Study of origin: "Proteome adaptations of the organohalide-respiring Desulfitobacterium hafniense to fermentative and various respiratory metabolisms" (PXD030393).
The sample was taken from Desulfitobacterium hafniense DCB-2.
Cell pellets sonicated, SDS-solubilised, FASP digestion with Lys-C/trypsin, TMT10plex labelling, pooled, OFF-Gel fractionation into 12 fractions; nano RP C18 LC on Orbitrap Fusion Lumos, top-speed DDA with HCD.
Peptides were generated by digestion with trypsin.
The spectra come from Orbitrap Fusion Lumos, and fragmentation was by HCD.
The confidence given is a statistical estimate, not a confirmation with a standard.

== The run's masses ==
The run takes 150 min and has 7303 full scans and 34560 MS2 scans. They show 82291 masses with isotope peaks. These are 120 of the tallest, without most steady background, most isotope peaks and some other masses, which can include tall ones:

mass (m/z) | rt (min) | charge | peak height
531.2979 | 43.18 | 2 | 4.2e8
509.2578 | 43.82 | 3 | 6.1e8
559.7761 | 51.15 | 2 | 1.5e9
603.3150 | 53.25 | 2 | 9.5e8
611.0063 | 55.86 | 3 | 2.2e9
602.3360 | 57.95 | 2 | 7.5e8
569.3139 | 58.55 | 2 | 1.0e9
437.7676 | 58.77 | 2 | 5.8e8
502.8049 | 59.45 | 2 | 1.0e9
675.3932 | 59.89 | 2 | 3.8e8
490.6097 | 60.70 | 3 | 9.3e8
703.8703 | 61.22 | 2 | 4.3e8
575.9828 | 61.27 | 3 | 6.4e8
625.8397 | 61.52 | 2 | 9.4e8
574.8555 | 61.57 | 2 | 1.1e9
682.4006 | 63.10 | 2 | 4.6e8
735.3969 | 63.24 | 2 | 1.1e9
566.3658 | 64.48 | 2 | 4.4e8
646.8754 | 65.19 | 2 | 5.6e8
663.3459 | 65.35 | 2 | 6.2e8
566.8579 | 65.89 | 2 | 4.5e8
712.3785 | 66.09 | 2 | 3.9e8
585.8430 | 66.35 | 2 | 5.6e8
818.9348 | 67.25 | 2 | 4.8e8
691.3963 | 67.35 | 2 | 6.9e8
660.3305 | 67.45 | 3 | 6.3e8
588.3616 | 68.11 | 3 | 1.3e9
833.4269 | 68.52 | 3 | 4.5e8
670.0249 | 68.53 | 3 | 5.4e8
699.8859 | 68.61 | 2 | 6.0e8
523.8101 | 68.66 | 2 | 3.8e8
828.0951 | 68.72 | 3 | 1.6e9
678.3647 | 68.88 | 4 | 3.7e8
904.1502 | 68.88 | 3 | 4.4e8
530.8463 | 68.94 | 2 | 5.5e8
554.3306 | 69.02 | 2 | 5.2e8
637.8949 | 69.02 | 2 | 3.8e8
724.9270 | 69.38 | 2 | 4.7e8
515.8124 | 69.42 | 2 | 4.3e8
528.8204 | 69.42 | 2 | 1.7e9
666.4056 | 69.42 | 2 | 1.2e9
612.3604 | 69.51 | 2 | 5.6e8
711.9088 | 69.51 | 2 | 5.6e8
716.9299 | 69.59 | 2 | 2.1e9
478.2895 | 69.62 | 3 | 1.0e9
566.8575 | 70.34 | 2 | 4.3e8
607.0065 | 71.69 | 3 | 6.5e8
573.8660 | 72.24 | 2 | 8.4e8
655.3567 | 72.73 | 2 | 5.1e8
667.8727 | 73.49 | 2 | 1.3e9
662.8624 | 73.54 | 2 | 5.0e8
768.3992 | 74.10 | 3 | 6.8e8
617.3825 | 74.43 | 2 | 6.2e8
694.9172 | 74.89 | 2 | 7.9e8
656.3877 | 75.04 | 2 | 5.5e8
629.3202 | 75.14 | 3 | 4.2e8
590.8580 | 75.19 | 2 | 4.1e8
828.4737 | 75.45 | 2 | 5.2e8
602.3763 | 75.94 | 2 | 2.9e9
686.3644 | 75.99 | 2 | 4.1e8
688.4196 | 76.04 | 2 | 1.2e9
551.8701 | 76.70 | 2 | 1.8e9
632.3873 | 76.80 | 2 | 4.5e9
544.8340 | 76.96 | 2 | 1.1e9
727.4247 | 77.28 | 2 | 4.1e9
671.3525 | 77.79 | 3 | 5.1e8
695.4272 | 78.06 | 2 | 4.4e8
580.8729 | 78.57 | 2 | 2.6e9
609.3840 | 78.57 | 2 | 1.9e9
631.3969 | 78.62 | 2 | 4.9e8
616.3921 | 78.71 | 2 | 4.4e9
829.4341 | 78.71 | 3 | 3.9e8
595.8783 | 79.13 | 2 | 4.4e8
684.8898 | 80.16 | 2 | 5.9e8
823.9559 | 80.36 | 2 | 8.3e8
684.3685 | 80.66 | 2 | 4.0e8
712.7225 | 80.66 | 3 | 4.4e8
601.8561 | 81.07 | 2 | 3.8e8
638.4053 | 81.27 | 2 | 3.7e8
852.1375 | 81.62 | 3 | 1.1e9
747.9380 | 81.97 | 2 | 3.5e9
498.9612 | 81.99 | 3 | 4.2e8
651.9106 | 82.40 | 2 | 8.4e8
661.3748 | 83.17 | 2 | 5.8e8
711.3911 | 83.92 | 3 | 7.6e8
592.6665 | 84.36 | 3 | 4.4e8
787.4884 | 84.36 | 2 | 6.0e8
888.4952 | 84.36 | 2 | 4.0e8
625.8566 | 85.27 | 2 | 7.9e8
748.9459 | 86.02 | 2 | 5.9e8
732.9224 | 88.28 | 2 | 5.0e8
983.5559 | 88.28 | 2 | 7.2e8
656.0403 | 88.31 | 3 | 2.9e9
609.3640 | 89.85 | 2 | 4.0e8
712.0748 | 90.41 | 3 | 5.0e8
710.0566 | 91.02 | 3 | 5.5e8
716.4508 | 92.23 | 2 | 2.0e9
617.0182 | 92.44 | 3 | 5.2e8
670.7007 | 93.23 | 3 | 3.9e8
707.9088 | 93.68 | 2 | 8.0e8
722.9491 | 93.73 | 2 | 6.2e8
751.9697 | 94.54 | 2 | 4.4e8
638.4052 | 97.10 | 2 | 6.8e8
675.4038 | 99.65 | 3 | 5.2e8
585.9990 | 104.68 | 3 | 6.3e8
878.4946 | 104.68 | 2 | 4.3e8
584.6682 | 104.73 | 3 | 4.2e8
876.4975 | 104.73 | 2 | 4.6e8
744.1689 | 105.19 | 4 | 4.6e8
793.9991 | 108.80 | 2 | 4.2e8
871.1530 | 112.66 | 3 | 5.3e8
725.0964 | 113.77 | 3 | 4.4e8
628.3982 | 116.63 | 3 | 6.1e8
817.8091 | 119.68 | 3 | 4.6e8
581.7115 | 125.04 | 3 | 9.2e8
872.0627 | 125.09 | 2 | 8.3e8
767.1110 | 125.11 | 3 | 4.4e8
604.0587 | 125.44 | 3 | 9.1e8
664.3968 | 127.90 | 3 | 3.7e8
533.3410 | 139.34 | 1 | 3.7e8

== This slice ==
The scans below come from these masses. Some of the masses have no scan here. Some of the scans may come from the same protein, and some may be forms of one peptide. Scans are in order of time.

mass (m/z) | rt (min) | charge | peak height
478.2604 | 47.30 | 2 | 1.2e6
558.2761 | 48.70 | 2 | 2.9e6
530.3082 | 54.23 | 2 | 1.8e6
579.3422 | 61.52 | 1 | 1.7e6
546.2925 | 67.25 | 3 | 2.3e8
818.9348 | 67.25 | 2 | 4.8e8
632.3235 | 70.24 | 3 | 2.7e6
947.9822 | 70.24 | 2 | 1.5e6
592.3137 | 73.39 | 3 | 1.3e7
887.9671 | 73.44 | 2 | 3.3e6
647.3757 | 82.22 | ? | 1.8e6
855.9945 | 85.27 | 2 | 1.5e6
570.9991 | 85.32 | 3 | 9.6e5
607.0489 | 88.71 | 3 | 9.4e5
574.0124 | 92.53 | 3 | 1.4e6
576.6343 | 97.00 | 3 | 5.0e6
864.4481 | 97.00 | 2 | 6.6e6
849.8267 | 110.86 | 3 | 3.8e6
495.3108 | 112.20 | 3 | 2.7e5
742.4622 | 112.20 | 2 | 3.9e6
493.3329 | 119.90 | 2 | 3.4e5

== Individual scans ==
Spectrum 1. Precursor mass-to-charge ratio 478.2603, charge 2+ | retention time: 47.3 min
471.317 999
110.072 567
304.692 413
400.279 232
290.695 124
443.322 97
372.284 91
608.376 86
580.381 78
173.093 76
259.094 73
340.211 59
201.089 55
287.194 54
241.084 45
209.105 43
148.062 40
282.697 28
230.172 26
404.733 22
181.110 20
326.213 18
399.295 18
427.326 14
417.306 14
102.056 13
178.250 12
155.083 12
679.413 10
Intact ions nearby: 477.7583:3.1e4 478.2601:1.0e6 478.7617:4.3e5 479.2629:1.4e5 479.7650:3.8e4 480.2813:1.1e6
Top hit: (+229.16)-GIAHAEE - secure, 98%
Assignments:
471.317: b3
110.072: Imm-H
304.692: b4^2
400.279: b2
443.322: a3
372.284: a2
608.376: b4
580.381: a4
173.093: int(AE-CO)
259.094: y2-H2O
340.211: b5^2
201.089: int(AE)
287.194: b1
209.105: int(AH)
148.062: y1
230.172: intact tag
404.733: b6^2
181.110: int(AH-CO)
102.056: Imm-E
679.413: b5

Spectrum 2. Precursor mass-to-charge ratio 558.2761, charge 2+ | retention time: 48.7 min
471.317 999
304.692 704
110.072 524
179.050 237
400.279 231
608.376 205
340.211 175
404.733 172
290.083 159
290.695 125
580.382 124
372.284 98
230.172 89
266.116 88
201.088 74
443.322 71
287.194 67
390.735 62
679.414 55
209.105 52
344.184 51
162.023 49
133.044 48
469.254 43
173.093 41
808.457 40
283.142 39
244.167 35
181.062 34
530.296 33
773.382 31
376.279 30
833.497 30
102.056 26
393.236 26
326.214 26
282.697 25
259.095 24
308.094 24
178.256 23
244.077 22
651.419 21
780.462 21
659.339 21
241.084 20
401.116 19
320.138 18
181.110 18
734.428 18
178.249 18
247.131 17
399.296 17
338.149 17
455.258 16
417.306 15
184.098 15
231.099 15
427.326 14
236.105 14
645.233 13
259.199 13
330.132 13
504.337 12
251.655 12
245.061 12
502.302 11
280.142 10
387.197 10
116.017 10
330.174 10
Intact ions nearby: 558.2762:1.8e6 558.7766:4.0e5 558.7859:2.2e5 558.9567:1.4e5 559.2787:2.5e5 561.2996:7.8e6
Compared with scan 1, the neutral mass is about 160.03 Da heavier. Shared peaks include scan 1's b1, b2, b3, b4, b4^2, b5, b5^2 and b6^2. Moved by the same mass: that scan's y1 to 308.094 (y2 here).
Top hit: (+229.16)-GIAHAEEC(+57.02) - secure, 99%
Assignments:
471.317: b3
304.692: b4^2
110.072: Imm-H
179.050: y1
400.279: b2
608.376: b4
340.211: b5^2
404.733: b6^2
290.083: y2-H2O
580.382: a4
372.284: a2
230.172: intact tag
201.088: int(AE)
443.322: a3
287.194: b1
679.414: b5
209.105: int(AH)
133.044: Imm-C(cam)
469.254: b7^2
173.093: int(AE-CO)
808.457: b6
102.056: Imm-E
259.095: int(EE)
308.094: y2
651.419: a5
780.462: a6
241.084: int(EE-H2O)
320.138: int(HAE-H2O)
181.110: int(AH-CO)
338.149: int(HAE)
231.099: int(EE-CO)
645.233: y5
259.199: a1
330.132: int(AEE)
280.142: int(AHA)

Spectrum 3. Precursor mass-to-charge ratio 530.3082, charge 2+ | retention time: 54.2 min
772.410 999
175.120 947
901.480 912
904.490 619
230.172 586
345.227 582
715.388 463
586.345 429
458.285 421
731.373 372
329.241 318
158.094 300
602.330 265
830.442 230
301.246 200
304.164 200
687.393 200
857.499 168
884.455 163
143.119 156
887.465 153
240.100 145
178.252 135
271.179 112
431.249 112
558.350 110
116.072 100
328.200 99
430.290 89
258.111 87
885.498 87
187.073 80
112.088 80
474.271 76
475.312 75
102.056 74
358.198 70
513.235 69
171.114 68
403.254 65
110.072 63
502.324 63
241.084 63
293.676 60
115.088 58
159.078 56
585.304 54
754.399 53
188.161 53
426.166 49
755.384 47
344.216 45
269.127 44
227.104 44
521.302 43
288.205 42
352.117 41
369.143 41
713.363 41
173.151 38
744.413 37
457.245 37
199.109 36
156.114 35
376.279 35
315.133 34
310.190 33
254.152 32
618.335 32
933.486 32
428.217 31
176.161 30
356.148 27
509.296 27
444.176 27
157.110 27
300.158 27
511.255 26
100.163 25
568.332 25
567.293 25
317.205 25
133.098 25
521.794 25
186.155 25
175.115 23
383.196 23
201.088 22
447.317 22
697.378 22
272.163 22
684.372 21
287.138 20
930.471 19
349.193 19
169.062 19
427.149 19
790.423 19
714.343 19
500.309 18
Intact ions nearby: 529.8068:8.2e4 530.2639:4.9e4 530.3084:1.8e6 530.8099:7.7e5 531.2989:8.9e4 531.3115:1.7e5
Top hit: (+229.16)-VEQEGIR - secure, 99%
Assignments:
772.410: b5
175.120: y1
230.172: intact tag
345.227: y3
715.388: b4
586.345: b3
458.285: b2
731.373: y6
329.241: b1
158.094: y1-NH3
602.330: y5
301.246: a1
687.393: a4
857.499: a6
143.119: int(GI-CO)
240.100: int(EQ-H2O)
271.179: y2-NH3
558.350: a3
328.200: y3-NH3
430.290: a2
258.111: int(EQ)
885.498: b6
187.073: int(EG)
112.088: Imm-R-NH3
474.271: y4
102.056: Imm-E
171.114: int(GI)
159.078: int(EG-CO)
585.304: y5-NH3
754.399: b5-H2O
755.384: b5-NH3
521.302: precursor-H2O^2
288.205: y2
713.363: y6-H2O
744.413: a5
457.245: y4-NH3
315.133: int(QEG)
428.217: int(QEGI)
444.176: int(EQEG)
157.110: y1-H2O
300.158: int(EGI)
568.332: b3-H2O
521.794: precursor-NH3^2
697.378: b4-H2O
169.062: int(EG-H2O)
714.343: y6-NH3

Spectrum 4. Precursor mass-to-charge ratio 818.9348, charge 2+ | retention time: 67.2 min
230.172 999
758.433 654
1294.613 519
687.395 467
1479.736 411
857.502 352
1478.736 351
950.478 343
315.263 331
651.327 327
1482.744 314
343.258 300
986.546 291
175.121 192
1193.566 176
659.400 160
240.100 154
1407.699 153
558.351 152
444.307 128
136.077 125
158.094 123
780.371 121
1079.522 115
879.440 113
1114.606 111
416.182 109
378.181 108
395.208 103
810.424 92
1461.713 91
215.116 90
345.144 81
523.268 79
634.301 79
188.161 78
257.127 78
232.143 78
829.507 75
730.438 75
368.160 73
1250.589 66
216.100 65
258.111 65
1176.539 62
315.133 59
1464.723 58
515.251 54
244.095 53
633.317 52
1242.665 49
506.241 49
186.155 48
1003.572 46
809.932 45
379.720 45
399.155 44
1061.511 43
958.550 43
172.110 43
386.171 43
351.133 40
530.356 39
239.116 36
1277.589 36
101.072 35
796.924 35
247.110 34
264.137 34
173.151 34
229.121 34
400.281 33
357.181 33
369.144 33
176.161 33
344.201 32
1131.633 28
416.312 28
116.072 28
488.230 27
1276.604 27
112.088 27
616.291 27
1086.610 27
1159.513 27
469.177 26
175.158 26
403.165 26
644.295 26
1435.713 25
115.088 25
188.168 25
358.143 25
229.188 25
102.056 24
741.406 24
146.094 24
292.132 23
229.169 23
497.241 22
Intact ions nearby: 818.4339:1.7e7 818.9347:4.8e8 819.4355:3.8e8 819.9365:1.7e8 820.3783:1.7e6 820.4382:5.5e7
Top hit: (+229.16)-ITNEAVEQQYGR - secure, 99%
Assignments:
230.172: intact tag
758.433: b5
1294.613: y11
687.395: b4
857.502: b6
950.478: y8
315.263: a1
651.327: y5
343.258: b1
986.546: b7
175.121: y1
1193.566: y10
659.400: a4
240.100: int(EQ-H2O)
558.351: b3
444.307: b2
136.077: Imm-Y
158.094: y1-NH3
780.371: y6
1079.522: y9
879.440: y7
1114.606: b8
416.182: int(TNEA)
378.181: y3-NH3
395.208: y3
810.424: precursor-NH3^2
215.116: y2-NH3
345.144: int(TNE)
523.268: y4
634.301: y5-NH3
257.127: int(QQ)
232.143: y2
829.507: a6
730.438: a5
368.160: int(EQQ-H2O)
216.100: int(TN)
258.111: int(EQ)
1176.539: y10-NH3
315.133: int(NEA)
244.095: int(NE)
1242.665: b9
506.241: y4-NH3
809.932: precursor-H2O^2
1061.511: y9-H2O
958.550: a7
386.171: int(EQQ)
530.356: a3
1277.589: y11-NH3
101.072: Imm-Q
264.137: int(QY-CO)
229.121: int(VE)
357.181: int(VEQ)
416.312: a2
1276.604: y11-H2O
112.088: Imm-R-NH3
1086.610: a8
102.056: Imm-E
741.406: b5-NH3
292.132: int(QY)

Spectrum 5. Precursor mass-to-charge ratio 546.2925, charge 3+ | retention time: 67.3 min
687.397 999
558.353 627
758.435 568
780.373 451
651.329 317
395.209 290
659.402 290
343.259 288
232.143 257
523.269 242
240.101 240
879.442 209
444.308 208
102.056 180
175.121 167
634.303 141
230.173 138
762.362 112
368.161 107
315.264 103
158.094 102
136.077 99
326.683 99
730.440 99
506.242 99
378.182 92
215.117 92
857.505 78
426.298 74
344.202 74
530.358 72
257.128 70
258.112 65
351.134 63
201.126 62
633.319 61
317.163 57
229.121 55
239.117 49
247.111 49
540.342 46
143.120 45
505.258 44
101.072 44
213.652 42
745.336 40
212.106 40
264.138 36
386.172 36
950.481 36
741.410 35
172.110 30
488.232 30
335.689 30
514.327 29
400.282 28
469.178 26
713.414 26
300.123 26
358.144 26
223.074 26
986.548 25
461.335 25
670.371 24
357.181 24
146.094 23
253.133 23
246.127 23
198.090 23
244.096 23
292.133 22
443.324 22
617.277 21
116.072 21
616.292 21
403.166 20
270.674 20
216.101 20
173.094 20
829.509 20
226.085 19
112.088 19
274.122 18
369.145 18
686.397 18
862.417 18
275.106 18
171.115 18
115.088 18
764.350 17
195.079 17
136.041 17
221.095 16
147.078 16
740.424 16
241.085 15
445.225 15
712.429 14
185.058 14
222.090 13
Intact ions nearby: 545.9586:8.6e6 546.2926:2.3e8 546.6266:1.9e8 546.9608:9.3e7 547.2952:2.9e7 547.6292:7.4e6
Same neutral mass as scan 4, in a different charge state and at about the same time. Recurring here: scan 4's y1, y2, y3, y4, y5, y6, y7 and y8.
Top hit: (+229.16)-ITNEAVEQQYGR - secure, 99%
Assignments:
687.397: b4
558.353: b3
758.435: b5
780.373: y6
651.329: y5
395.209: y3
659.402: a4
343.259: b1
232.143: y2
523.269: y4
240.101: int(EQ-H2O)
879.442: y7
444.308: b2
102.056: Imm-E
175.121: y1
634.303: y5-NH3
230.173: intact tag
762.362: y6-H2O
368.161: int(EQQ-H2O)
315.264: a1
158.094: y1-NH3
136.077: Imm-Y
730.440: a5
506.242: y4-NH3
378.182: y3-NH3
215.117: y2-NH3
857.505: b6
426.298: b2-H2O
530.358: a3
257.128: int(QQ)
258.112: int(EQ)
201.126: int(VE-CO)
229.121: int(VE)
540.342: b3-H2O
143.120: int(AV-CO)
505.258: y4-H2O
101.072: Imm-Q
264.138: int(QY-CO)
386.172: int(EQQ)
950.481: y8
741.410: b5-NH3
986.548: b7
670.371: b4-NH3
357.181: int(VEQ)
198.090: int(TN-H2O)
244.096: int(NE)
292.133: int(QY)
216.101: int(TN)
829.509: a6
226.085: int(NE-H2O)
112.088: Imm-R-NH3
862.417: y7-NH3
171.115: int(AV)
221.095: int(YG)
740.424: b5-H2O

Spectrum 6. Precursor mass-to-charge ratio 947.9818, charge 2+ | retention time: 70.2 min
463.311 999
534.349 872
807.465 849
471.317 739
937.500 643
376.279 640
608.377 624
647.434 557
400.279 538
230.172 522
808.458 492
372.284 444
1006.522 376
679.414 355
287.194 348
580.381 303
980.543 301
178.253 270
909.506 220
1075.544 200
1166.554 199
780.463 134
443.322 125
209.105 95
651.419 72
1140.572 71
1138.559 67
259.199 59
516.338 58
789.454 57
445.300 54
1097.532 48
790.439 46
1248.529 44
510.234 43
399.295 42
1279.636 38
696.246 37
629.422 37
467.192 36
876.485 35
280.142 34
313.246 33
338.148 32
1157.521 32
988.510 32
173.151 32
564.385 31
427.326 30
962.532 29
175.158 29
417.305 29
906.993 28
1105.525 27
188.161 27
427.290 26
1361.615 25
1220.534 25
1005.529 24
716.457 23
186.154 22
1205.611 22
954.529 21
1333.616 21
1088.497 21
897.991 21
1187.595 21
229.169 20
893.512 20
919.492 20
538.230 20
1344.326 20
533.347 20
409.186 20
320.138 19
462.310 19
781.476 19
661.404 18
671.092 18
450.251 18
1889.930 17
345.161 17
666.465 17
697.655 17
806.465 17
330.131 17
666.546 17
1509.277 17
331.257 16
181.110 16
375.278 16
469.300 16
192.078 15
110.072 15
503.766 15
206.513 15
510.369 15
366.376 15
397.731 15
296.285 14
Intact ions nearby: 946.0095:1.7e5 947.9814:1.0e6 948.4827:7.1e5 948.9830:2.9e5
Compared with scan 2, this peptide measures about 779.41 Da heavier. Shared peaks include scan 2's b1, b2, b3, b4, b5 and b6.
Top hit: (+229.16)-GIAHAEEC(+47.98)C(+57.02)LASK(+229.16) - probable, 90%
Assignments:
463.311: y2
534.349: y3
807.465: y5
471.317: b3
937.500: b7
376.279: y1
608.377: b4
647.434: y4
400.279: b2
230.172: intact tag
808.458: b6
372.284: a2
679.414: b5
287.194: b1
580.381: a4
909.506: a7
780.463: a6
443.322: a3
209.105: int(AH)
651.419: a5
259.199: a1
516.338: y3-H2O
789.454: y5-H2O
445.300: y2-H2O
1248.529: b9
629.422: y4-H2O
467.192: int(HAEE)
280.142: int(AHA)
338.148: int(HAE)
1361.615: b10
1220.534: a9
1333.616: a10
1088.497: b8
919.492: b7-H2O
409.186: int(AHAE)
320.138: int(HAE-H2O)
661.404: b5-H2O
345.161: int(C(+57.02)LA)
330.131: int(AEE)
181.110: int(AH-CO)
110.072: Imm-H

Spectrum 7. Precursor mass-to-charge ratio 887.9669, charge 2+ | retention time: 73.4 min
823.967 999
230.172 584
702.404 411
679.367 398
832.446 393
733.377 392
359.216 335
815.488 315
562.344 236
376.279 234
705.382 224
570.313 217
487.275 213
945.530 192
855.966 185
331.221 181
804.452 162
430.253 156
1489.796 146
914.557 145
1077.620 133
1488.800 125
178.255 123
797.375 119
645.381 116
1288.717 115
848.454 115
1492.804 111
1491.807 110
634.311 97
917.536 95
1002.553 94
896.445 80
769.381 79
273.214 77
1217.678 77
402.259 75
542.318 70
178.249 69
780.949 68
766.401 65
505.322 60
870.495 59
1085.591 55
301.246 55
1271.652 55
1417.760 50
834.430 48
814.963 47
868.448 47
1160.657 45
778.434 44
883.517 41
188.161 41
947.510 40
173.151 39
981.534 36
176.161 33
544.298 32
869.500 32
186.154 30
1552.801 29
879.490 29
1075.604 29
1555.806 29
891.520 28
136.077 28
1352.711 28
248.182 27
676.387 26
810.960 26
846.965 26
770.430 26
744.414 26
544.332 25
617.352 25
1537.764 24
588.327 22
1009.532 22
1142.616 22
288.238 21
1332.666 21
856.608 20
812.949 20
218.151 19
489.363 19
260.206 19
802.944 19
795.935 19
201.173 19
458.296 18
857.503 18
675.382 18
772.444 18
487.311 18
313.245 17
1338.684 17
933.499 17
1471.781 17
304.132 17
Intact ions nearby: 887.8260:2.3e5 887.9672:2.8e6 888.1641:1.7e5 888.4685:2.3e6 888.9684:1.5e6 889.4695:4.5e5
Top hit: (+229.16)-EAGM(+15.99)YVIGM(+15.99)GEK(+229.16) - secure, 99%
Assignments:
230.172: intact tag
702.404: y5-CH4SO
832.446: b6-CH4SO
733.377: b5-CH4SO
359.216: b1
815.488: y6-CH4SO
562.344: y3
376.279: y1
570.313: b4-CH4SO
487.275: b3
945.530: b7-CH4SO
855.966: precursor-CH4SO^2
331.221: a1
430.253: b2
914.557: y7-CH4SO
1077.620: y8-CH4SO
797.375: b5
645.381: y4-CH4SO
634.311: b4
1002.553: b8-CH4SO
896.445: b6
769.381: a5
402.259: a2
766.401: y5
505.322: y2
868.448: a6
981.534: a7
879.490: y6
136.077: Imm-Y
1352.711: y11-CH4SO
544.332: y3-H2O
1009.532: b7
487.311: y2-H2O

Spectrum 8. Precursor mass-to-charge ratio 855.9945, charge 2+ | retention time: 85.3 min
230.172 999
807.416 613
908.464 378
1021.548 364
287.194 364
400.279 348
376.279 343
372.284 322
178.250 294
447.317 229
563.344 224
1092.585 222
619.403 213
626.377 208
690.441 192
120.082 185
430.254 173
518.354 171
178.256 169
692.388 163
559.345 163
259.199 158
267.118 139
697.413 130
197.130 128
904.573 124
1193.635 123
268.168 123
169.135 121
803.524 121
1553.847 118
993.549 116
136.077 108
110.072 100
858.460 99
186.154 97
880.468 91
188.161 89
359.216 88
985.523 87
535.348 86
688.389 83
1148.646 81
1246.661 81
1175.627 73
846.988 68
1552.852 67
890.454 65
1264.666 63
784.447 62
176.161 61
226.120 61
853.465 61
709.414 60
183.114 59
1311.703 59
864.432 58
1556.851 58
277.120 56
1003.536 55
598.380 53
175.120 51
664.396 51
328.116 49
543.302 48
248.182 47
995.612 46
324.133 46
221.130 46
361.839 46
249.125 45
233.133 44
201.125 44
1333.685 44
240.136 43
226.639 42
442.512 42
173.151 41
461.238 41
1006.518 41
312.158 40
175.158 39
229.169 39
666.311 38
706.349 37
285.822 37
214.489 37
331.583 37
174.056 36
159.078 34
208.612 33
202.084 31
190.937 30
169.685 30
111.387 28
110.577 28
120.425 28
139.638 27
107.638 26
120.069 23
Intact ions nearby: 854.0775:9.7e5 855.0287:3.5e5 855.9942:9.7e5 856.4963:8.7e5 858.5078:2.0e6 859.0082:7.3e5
Top hit: (+229.16)-GIYEDTLATAAK(+229.16) - secure, 99%
Assignments:
230.172: intact tag
807.416: b5
908.464: b6
1021.548: b7
287.194: b1
400.279: b2
376.279: y1
372.284: a2
447.317: y2
563.344: b3
1092.585: b8
619.403: y4
690.441: y5
518.354: y3
692.388: b4
259.199: a1
904.573: y7
1193.635: b9
803.524: y6
993.549: a7
136.077: Imm-Y
880.468: a6
535.348: a3
1148.646: y9
1246.661: b10-H2O
1175.627: b9-H2O
846.988: precursor-H2O^2
890.454: b6-H2O
1264.666: b10
1311.703: y10
1003.536: b7-H2O
664.396: a4

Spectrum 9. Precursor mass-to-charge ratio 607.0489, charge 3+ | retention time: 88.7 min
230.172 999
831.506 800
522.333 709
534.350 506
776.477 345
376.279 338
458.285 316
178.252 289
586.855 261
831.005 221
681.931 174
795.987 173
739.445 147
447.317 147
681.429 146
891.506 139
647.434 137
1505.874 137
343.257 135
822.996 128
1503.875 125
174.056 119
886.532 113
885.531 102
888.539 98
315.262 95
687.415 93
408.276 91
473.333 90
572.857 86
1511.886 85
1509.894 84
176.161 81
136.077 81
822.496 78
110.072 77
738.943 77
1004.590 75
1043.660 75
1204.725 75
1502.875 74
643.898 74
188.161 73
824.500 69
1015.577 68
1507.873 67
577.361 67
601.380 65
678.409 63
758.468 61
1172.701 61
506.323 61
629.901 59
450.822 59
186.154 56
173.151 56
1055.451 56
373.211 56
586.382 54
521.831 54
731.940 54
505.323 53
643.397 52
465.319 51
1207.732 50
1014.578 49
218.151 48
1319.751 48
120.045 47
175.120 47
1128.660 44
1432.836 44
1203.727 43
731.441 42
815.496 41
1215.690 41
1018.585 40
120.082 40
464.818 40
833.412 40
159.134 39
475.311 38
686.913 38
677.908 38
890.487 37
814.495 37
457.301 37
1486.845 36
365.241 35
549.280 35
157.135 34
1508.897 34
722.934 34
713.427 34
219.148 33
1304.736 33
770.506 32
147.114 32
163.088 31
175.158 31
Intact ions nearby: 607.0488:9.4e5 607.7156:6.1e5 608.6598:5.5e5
Top hit: (+229.16)-LDK(+229.16)LDEISAK(+229.16) - secure, 99%
Assignments:
230.172: intact tag
522.333: b5^2
534.350: y3
776.477: y5
376.279: y1
458.285: b2
586.855: b6^2
681.931: y8^2 13C
447.317: y2
681.429: y8^2
891.506: y6
647.434: y4
343.257: b1
315.262: a1
408.276: b3^2
738.943: y9^2
1004.590: y7
1043.660: b5
643.898: b7^2 13C
678.409: b8-H2O^2 13C
758.468: y5-H2O
1172.701: b6
586.382: int(DK(+229.16)L)
643.397: b7^2
464.818: b4^2
686.913: b8^2
677.908: b8-H2O^2
713.427: b9-H2O^2

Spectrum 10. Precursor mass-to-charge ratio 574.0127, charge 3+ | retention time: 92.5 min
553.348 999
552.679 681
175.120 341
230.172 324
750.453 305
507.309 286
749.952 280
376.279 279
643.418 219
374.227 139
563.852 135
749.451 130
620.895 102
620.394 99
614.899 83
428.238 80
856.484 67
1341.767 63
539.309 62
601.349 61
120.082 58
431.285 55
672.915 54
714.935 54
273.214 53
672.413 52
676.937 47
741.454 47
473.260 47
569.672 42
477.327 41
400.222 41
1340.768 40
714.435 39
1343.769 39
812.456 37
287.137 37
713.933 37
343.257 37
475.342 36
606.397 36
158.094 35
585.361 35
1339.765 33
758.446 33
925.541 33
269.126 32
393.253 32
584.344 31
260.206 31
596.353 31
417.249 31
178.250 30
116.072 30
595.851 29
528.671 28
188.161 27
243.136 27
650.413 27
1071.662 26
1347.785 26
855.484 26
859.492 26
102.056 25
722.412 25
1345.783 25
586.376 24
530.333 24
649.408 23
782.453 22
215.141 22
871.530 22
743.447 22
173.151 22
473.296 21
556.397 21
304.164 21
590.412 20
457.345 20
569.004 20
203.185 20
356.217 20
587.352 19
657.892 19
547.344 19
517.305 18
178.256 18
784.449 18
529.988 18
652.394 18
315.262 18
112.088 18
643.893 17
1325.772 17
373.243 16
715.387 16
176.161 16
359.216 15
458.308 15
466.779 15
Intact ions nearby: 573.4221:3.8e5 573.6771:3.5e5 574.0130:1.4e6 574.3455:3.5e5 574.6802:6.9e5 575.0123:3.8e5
Top hit: (+229.16)-M(+15.99)DK(+229.16)LDLILER - uncertain, 45%; else (+229.16)-M(+15.99)DK(+229.16)LDIILER - uncertain, 45%
Assignments (top candidate):
552.679: precursor-CH4SO^3
175.120: y1
230.172: intact tag
643.418: y5
614.899: y8^2
428.238: b2-CH4SO
539.309: b5^2
672.915: y9^2 13C
672.413: y9^2
400.222: y3-NH3
287.137: y2-NH3
158.094: y1-NH3
758.446: y6
596.353: b6^2 13C
417.249: y3
595.851: b6^2
102.056: Imm-E
530.333: y4
871.530: y7
304.164: y2
652.394: b7^2
112.088: Imm-R-NH3

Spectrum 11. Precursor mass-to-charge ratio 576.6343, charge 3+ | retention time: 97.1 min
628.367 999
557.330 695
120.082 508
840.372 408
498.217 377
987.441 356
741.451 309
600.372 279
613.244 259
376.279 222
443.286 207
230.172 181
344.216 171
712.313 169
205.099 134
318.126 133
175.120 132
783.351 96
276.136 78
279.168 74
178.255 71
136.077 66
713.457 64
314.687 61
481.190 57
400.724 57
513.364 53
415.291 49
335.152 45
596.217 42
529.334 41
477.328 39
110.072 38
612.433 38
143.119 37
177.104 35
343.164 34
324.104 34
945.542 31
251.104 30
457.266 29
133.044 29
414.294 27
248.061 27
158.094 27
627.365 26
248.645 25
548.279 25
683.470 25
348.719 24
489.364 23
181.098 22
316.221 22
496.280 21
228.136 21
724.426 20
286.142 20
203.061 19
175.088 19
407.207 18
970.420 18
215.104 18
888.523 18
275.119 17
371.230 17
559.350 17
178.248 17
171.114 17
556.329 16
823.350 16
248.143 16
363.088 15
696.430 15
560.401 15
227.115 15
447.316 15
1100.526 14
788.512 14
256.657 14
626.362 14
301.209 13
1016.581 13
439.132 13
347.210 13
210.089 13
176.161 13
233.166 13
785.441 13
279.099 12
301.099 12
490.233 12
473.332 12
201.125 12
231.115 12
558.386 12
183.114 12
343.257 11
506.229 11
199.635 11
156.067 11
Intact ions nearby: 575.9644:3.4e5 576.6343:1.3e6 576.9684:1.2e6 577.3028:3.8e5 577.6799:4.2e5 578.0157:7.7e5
Top hit: (+229.16)-NVNAIFGAVDYC(+57.02)R - secure, 99%
Assignments:
628.367: b4
557.330: b3
120.082: Imm-F
840.372: y7
498.217: y3
987.441: y8
741.451: b5
600.372: a4
613.244: y4
443.286: b2
230.172: intact tag
344.216: b1
712.313: y5
205.099: int(FG)
318.126: y2-NH3
175.120: y1
783.351: y6
276.136: int(FGA)
136.077: Imm-Y
713.457: a5
481.190: y3-NH3
415.291: a2
335.152: y2
596.217: y4-NH3
529.334: a3
143.119: int(AV-CO)
177.104: int(FG-CO)
343.164: int(GAVD)
324.104: int(YC(+57.02))
945.542: b7
251.104: int(DY-CO)
133.044: Imm-C(cam)
158.094: y1-NH3
316.221: a1
228.136: int(GAV)
724.426: b5-NH3
286.142: int(AVD)
970.420: y8-NH3
215.104: int(VD)
888.523: b6
171.114: int(AV)
823.350: y7-NH3
1100.526: y9
1016.581: b8
439.132: int(DYC(+57.02))
279.099: int(DY)

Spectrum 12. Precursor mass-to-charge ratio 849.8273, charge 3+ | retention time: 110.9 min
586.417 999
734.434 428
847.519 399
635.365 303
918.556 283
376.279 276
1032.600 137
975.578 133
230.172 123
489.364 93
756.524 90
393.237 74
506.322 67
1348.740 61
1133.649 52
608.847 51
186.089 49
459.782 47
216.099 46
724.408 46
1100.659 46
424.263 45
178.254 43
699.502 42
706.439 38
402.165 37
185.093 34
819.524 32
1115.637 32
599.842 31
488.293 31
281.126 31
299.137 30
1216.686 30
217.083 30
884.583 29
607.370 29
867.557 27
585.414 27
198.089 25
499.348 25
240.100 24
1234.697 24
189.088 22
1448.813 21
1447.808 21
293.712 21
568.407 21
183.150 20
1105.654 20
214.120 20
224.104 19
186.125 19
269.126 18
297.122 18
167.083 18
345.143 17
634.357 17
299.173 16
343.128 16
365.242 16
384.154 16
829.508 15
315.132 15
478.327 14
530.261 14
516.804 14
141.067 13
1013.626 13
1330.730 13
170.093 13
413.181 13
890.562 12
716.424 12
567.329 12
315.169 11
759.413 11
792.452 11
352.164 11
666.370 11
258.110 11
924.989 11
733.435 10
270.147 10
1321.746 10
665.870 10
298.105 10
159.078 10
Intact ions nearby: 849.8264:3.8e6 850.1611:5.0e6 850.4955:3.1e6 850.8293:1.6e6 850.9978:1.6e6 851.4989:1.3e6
Top hit: (+229.16)-YLEVLAGGTTNVSEQGIPLK(+229.16) - secure, 99%
Assignments:
586.417: y3
734.434: b4
847.519: b5
635.365: b3
918.556: b6
376.279: y1
1032.600: b8
975.578: b7
230.172: intact tag
489.364: y2
756.524: y5
393.237: b1
506.322: b2
1348.740: b11
1133.649: b9
186.089: int(QG)
216.099: int(TN)
1100.659: y8
699.502: y4
706.439: a4
402.165: int(SEQG)
819.524: a5
1115.637: b9-H2O
1216.686: b10-H2O
217.083: int(SE)
884.583: y6
607.370: a3
867.557: y6-NH3
198.089: int(TN-H2O)
240.100: int(EQ-H2O)
1234.697: b10
189.088: int(SE-CO)
1448.813: b12 13C
1447.808: b12
293.712: y3^2
568.407: y3-H2O
1105.654: a9
214.120: int(NV)
186.125: int(NV-CO)
297.122: int(EQG-H2O)
345.143: int(SEQ)
299.173: int(QGI)
365.242: a1
829.508: b5-H2O
315.132: int(EQG)
478.327: a2
141.067: int(GT-H2O)
1013.626: y7
1330.730: b11-H2O
890.562: a6
716.424: b4-H2O
315.169: int(TNV)
258.110: int(EQ)
159.078: int(GT)

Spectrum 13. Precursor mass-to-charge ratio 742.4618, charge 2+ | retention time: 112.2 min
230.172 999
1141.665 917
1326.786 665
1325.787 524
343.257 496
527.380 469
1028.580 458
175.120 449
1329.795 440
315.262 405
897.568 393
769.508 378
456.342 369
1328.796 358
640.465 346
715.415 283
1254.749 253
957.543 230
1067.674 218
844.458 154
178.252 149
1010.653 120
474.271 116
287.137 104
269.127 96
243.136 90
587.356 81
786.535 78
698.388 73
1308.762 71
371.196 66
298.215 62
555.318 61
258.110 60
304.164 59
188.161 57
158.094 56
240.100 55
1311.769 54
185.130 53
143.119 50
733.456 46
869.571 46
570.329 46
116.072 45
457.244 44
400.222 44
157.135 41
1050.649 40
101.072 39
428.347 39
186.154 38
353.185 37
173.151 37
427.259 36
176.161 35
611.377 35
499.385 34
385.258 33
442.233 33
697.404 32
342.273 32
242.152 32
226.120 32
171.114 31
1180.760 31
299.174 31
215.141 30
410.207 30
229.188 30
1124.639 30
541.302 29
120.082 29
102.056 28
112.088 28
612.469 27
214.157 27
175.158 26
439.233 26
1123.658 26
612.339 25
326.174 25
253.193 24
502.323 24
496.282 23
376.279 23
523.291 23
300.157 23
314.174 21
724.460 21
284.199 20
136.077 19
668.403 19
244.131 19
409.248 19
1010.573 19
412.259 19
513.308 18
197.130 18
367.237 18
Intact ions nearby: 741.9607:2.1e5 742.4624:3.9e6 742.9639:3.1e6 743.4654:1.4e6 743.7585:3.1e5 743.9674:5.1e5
Top hit: (+229.16)-ILALEQLGLER - secure, 99%
Assignments:
230.172: intact tag
1141.665: y10
343.257: b1
527.380: b3
1028.580: y9
175.120: y1
315.262: a1
897.568: b6
769.508: b5
456.342: b2
640.465: b4
715.415: y6
957.543: y8
1067.674: b8
844.458: y7
1010.653: b7
474.271: y4
287.137: y2-NH3
243.136: int(LE)
587.356: y5
698.388: y6-NH3
371.196: int(LEQ)
298.215: int(LAL)
258.110: int(EQ)
304.164: y2
158.094: y1-NH3
240.100: int(EQ-H2O)
185.130: int(LA)
143.119: int(LG-CO)
733.456: precursor-H2O^2
869.571: a6
570.329: y5-NH3
457.244: y4-NH3
400.222: y3-NH3
157.135: int(LA-CO)
1050.649: b8-NH3
101.072: Imm-Q
428.347: a2
353.185: int(LEQ-H2O)
427.259: int(LALE)
499.385: a3
442.233: int(ALEQ)
697.404: y6-H2O
242.152: int(QL)
171.114: int(LG)
1180.760: b9
299.174: int(QLG)
215.141: int(LE-CO)
1124.639: y10-NH3
102.056: Imm-E
112.088: Imm-R-NH3
612.469: a4
214.157: int(QL-CO)
1123.658: y10-H2O
300.157: int(GLE)
314.174: int(ALE)
284.199: int(LGL)
1010.573: y9-H2O
412.259: int(QLGL)

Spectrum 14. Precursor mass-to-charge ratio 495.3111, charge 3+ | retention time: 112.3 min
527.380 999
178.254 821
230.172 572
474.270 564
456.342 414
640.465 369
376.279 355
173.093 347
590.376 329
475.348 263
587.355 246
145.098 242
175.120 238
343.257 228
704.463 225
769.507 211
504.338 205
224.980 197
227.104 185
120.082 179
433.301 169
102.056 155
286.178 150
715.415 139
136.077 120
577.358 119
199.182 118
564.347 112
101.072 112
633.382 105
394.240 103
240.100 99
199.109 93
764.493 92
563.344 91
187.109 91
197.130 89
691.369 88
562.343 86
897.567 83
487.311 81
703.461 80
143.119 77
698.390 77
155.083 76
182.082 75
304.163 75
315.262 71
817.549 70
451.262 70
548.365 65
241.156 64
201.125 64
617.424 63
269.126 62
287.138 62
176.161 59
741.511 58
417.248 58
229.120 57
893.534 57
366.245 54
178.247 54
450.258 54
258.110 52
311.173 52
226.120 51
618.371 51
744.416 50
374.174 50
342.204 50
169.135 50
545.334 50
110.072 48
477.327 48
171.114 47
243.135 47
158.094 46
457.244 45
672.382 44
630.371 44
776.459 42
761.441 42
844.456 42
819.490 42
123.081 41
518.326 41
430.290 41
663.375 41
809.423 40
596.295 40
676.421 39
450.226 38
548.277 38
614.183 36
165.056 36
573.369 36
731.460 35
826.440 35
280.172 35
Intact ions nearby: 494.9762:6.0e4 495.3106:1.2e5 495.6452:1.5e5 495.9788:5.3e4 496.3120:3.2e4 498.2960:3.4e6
Same neutral mass as scan 13, at another charge and at about the same time. Recurring here: scan 13's b5, b6, y1, y2, y4, y5, y6 and y7.
Top hit: (+229.16)-ILALEQLGLER - secure, 99%
Assignments:
527.380: b3
230.172: intact tag
474.270: y4
456.342: b2
640.465: b4
587.355: y5
175.120: y1
343.257: b1
769.507: b5
102.056: Imm-E
715.415: y6
101.072: Imm-Q
897.567: b6
698.390: y6-NH3
304.163: y2
315.262: a1
287.138: y2-NH3
741.511: a5
417.248: y3
158.094: y1-NH3
457.244: y4-NH3
844.456: y7
826.440: y7-H2O

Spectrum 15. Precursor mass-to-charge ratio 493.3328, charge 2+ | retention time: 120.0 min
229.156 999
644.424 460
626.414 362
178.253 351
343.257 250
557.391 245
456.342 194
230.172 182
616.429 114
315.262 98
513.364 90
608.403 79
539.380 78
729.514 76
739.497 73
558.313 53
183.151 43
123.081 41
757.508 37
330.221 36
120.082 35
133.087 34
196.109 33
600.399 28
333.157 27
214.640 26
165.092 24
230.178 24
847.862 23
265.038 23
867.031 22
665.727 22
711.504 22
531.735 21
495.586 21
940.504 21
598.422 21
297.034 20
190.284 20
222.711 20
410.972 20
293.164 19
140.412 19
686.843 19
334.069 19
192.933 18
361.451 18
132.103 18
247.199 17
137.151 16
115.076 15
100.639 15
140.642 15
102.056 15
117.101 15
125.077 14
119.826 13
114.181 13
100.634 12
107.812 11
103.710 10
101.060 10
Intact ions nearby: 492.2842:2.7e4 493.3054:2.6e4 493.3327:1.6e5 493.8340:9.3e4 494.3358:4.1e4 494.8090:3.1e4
Top hit: (+229.16)-IITSIPL - secure, 98%
Assignments:
229.156: y2
644.424: b4
626.414: b4-H2O
343.257: b1
557.391: b3
456.342: b2
230.172: intact tag
616.429: a4
315.262: a1
539.380: b3-H2O
729.514: a5
739.497: b5-H2O
757.508: b5
132.103: y1

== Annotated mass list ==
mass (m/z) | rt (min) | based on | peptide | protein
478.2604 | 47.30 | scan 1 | (+229.16)-GIAHAEE | Citryl-CoA lyase (B8G048)
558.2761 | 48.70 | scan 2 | (+229.16)-GIAHAEEC(+57.02) | Citryl-CoA lyase (B8G048)
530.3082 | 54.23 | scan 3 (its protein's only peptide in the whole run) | (+229.16)-VEQEGIR | Wadjet protein JetD C-terminal domain-containing protein (B8FVV0) (rests on one peptide)
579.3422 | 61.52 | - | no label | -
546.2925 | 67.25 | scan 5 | (+229.16)-ITNEAVEQQYGR | Citryl-CoA lyase (B8G048)
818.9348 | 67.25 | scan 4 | (+229.16)-ITNEAVEQQYGR | Citryl-CoA lyase (B8G048)
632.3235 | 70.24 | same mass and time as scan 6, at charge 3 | (+229.16)-GIAHAEEC(+47.98)C(+57.02)LASK(+229.16) | Citryl-CoA lyase (B8G048)
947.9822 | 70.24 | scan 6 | (+229.16)-GIAHAEEC(+47.98)C(+57.02)LASK(+229.16) | Citryl-CoA lyase (B8G048)
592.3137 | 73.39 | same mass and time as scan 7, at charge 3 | (+229.16)-EAGM(+15.99)YVIGM(+15.99)GEK(+229.16) | HTH OST-type domain-containing protein (B8FW66)
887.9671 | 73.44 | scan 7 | (+229.16)-EAGM(+15.99)YVIGM(+15.99)GEK(+229.16) | HTH OST-type domain-containing protein (B8FW66)
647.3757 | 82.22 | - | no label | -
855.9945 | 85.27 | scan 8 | (+229.16)-GIYEDTLATAAK(+229.16) | rqcH
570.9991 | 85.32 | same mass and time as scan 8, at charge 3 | (+229.16)-GIYEDTLATAAK(+229.16) | rqcH
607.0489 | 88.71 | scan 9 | (+229.16)-LDK(+229.16)LDEISAK(+229.16) | Uncharacterized protein (B8FSK1)
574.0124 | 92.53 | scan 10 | (+229.16)-M(+15.99)DK(+229.16)LDLILER (I or L uncertain) | Uncharacterized protein (B8FSK1)
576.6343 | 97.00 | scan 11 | (+229.16)-NVNAIFGAVDYC(+57.02)R | Citryl-CoA lyase (B8G048)
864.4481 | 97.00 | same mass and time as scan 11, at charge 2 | (+229.16)-NVNAIFGAVDYC(+57.02)R | Citryl-CoA lyase (B8G048)
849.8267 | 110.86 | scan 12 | (+229.16)-YLEVLAGGTTNVSEQGIPLK(+229.16) | HTH OST-type domain-containing protein (B8FW66)
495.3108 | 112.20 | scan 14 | (+229.16)-ILALEQLGLER | rqcH
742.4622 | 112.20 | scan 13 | (+229.16)-ILALEQLGLER | rqcH
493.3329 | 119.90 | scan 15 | (+229.16)-IITSIPL | Xanthine/uracil/vitamin C permease (B8FT66)

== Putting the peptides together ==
- Scans 1, 2, 4, 5, 6 and 11: 5 peptides of Citryl-CoA lyase (Dhaf_3086, B8G048). These scans cover residues 133-145, 147-159 and 165-176 of its 295 residues.
- Scans 7 and 12: 2 peptides of HTH OST-type domain-containing protein (Dhaf_2652, B8FW66). These scans cover residues 113-124 and 139-158 of its 253 residues.
- Scans 8, 13 and 14: 2 peptides of Rqc2 homolog RqcH (rqcH, B8FSE3). These scans cover residues 88-98 and 332-343 of its 652 residues.
- Scans 9 and 10: 2 peptides of Uncharacterized protein (Dhaf_2178, B8FSK1). These scans cover residues 1-10 and 35-44 of its 78 residues.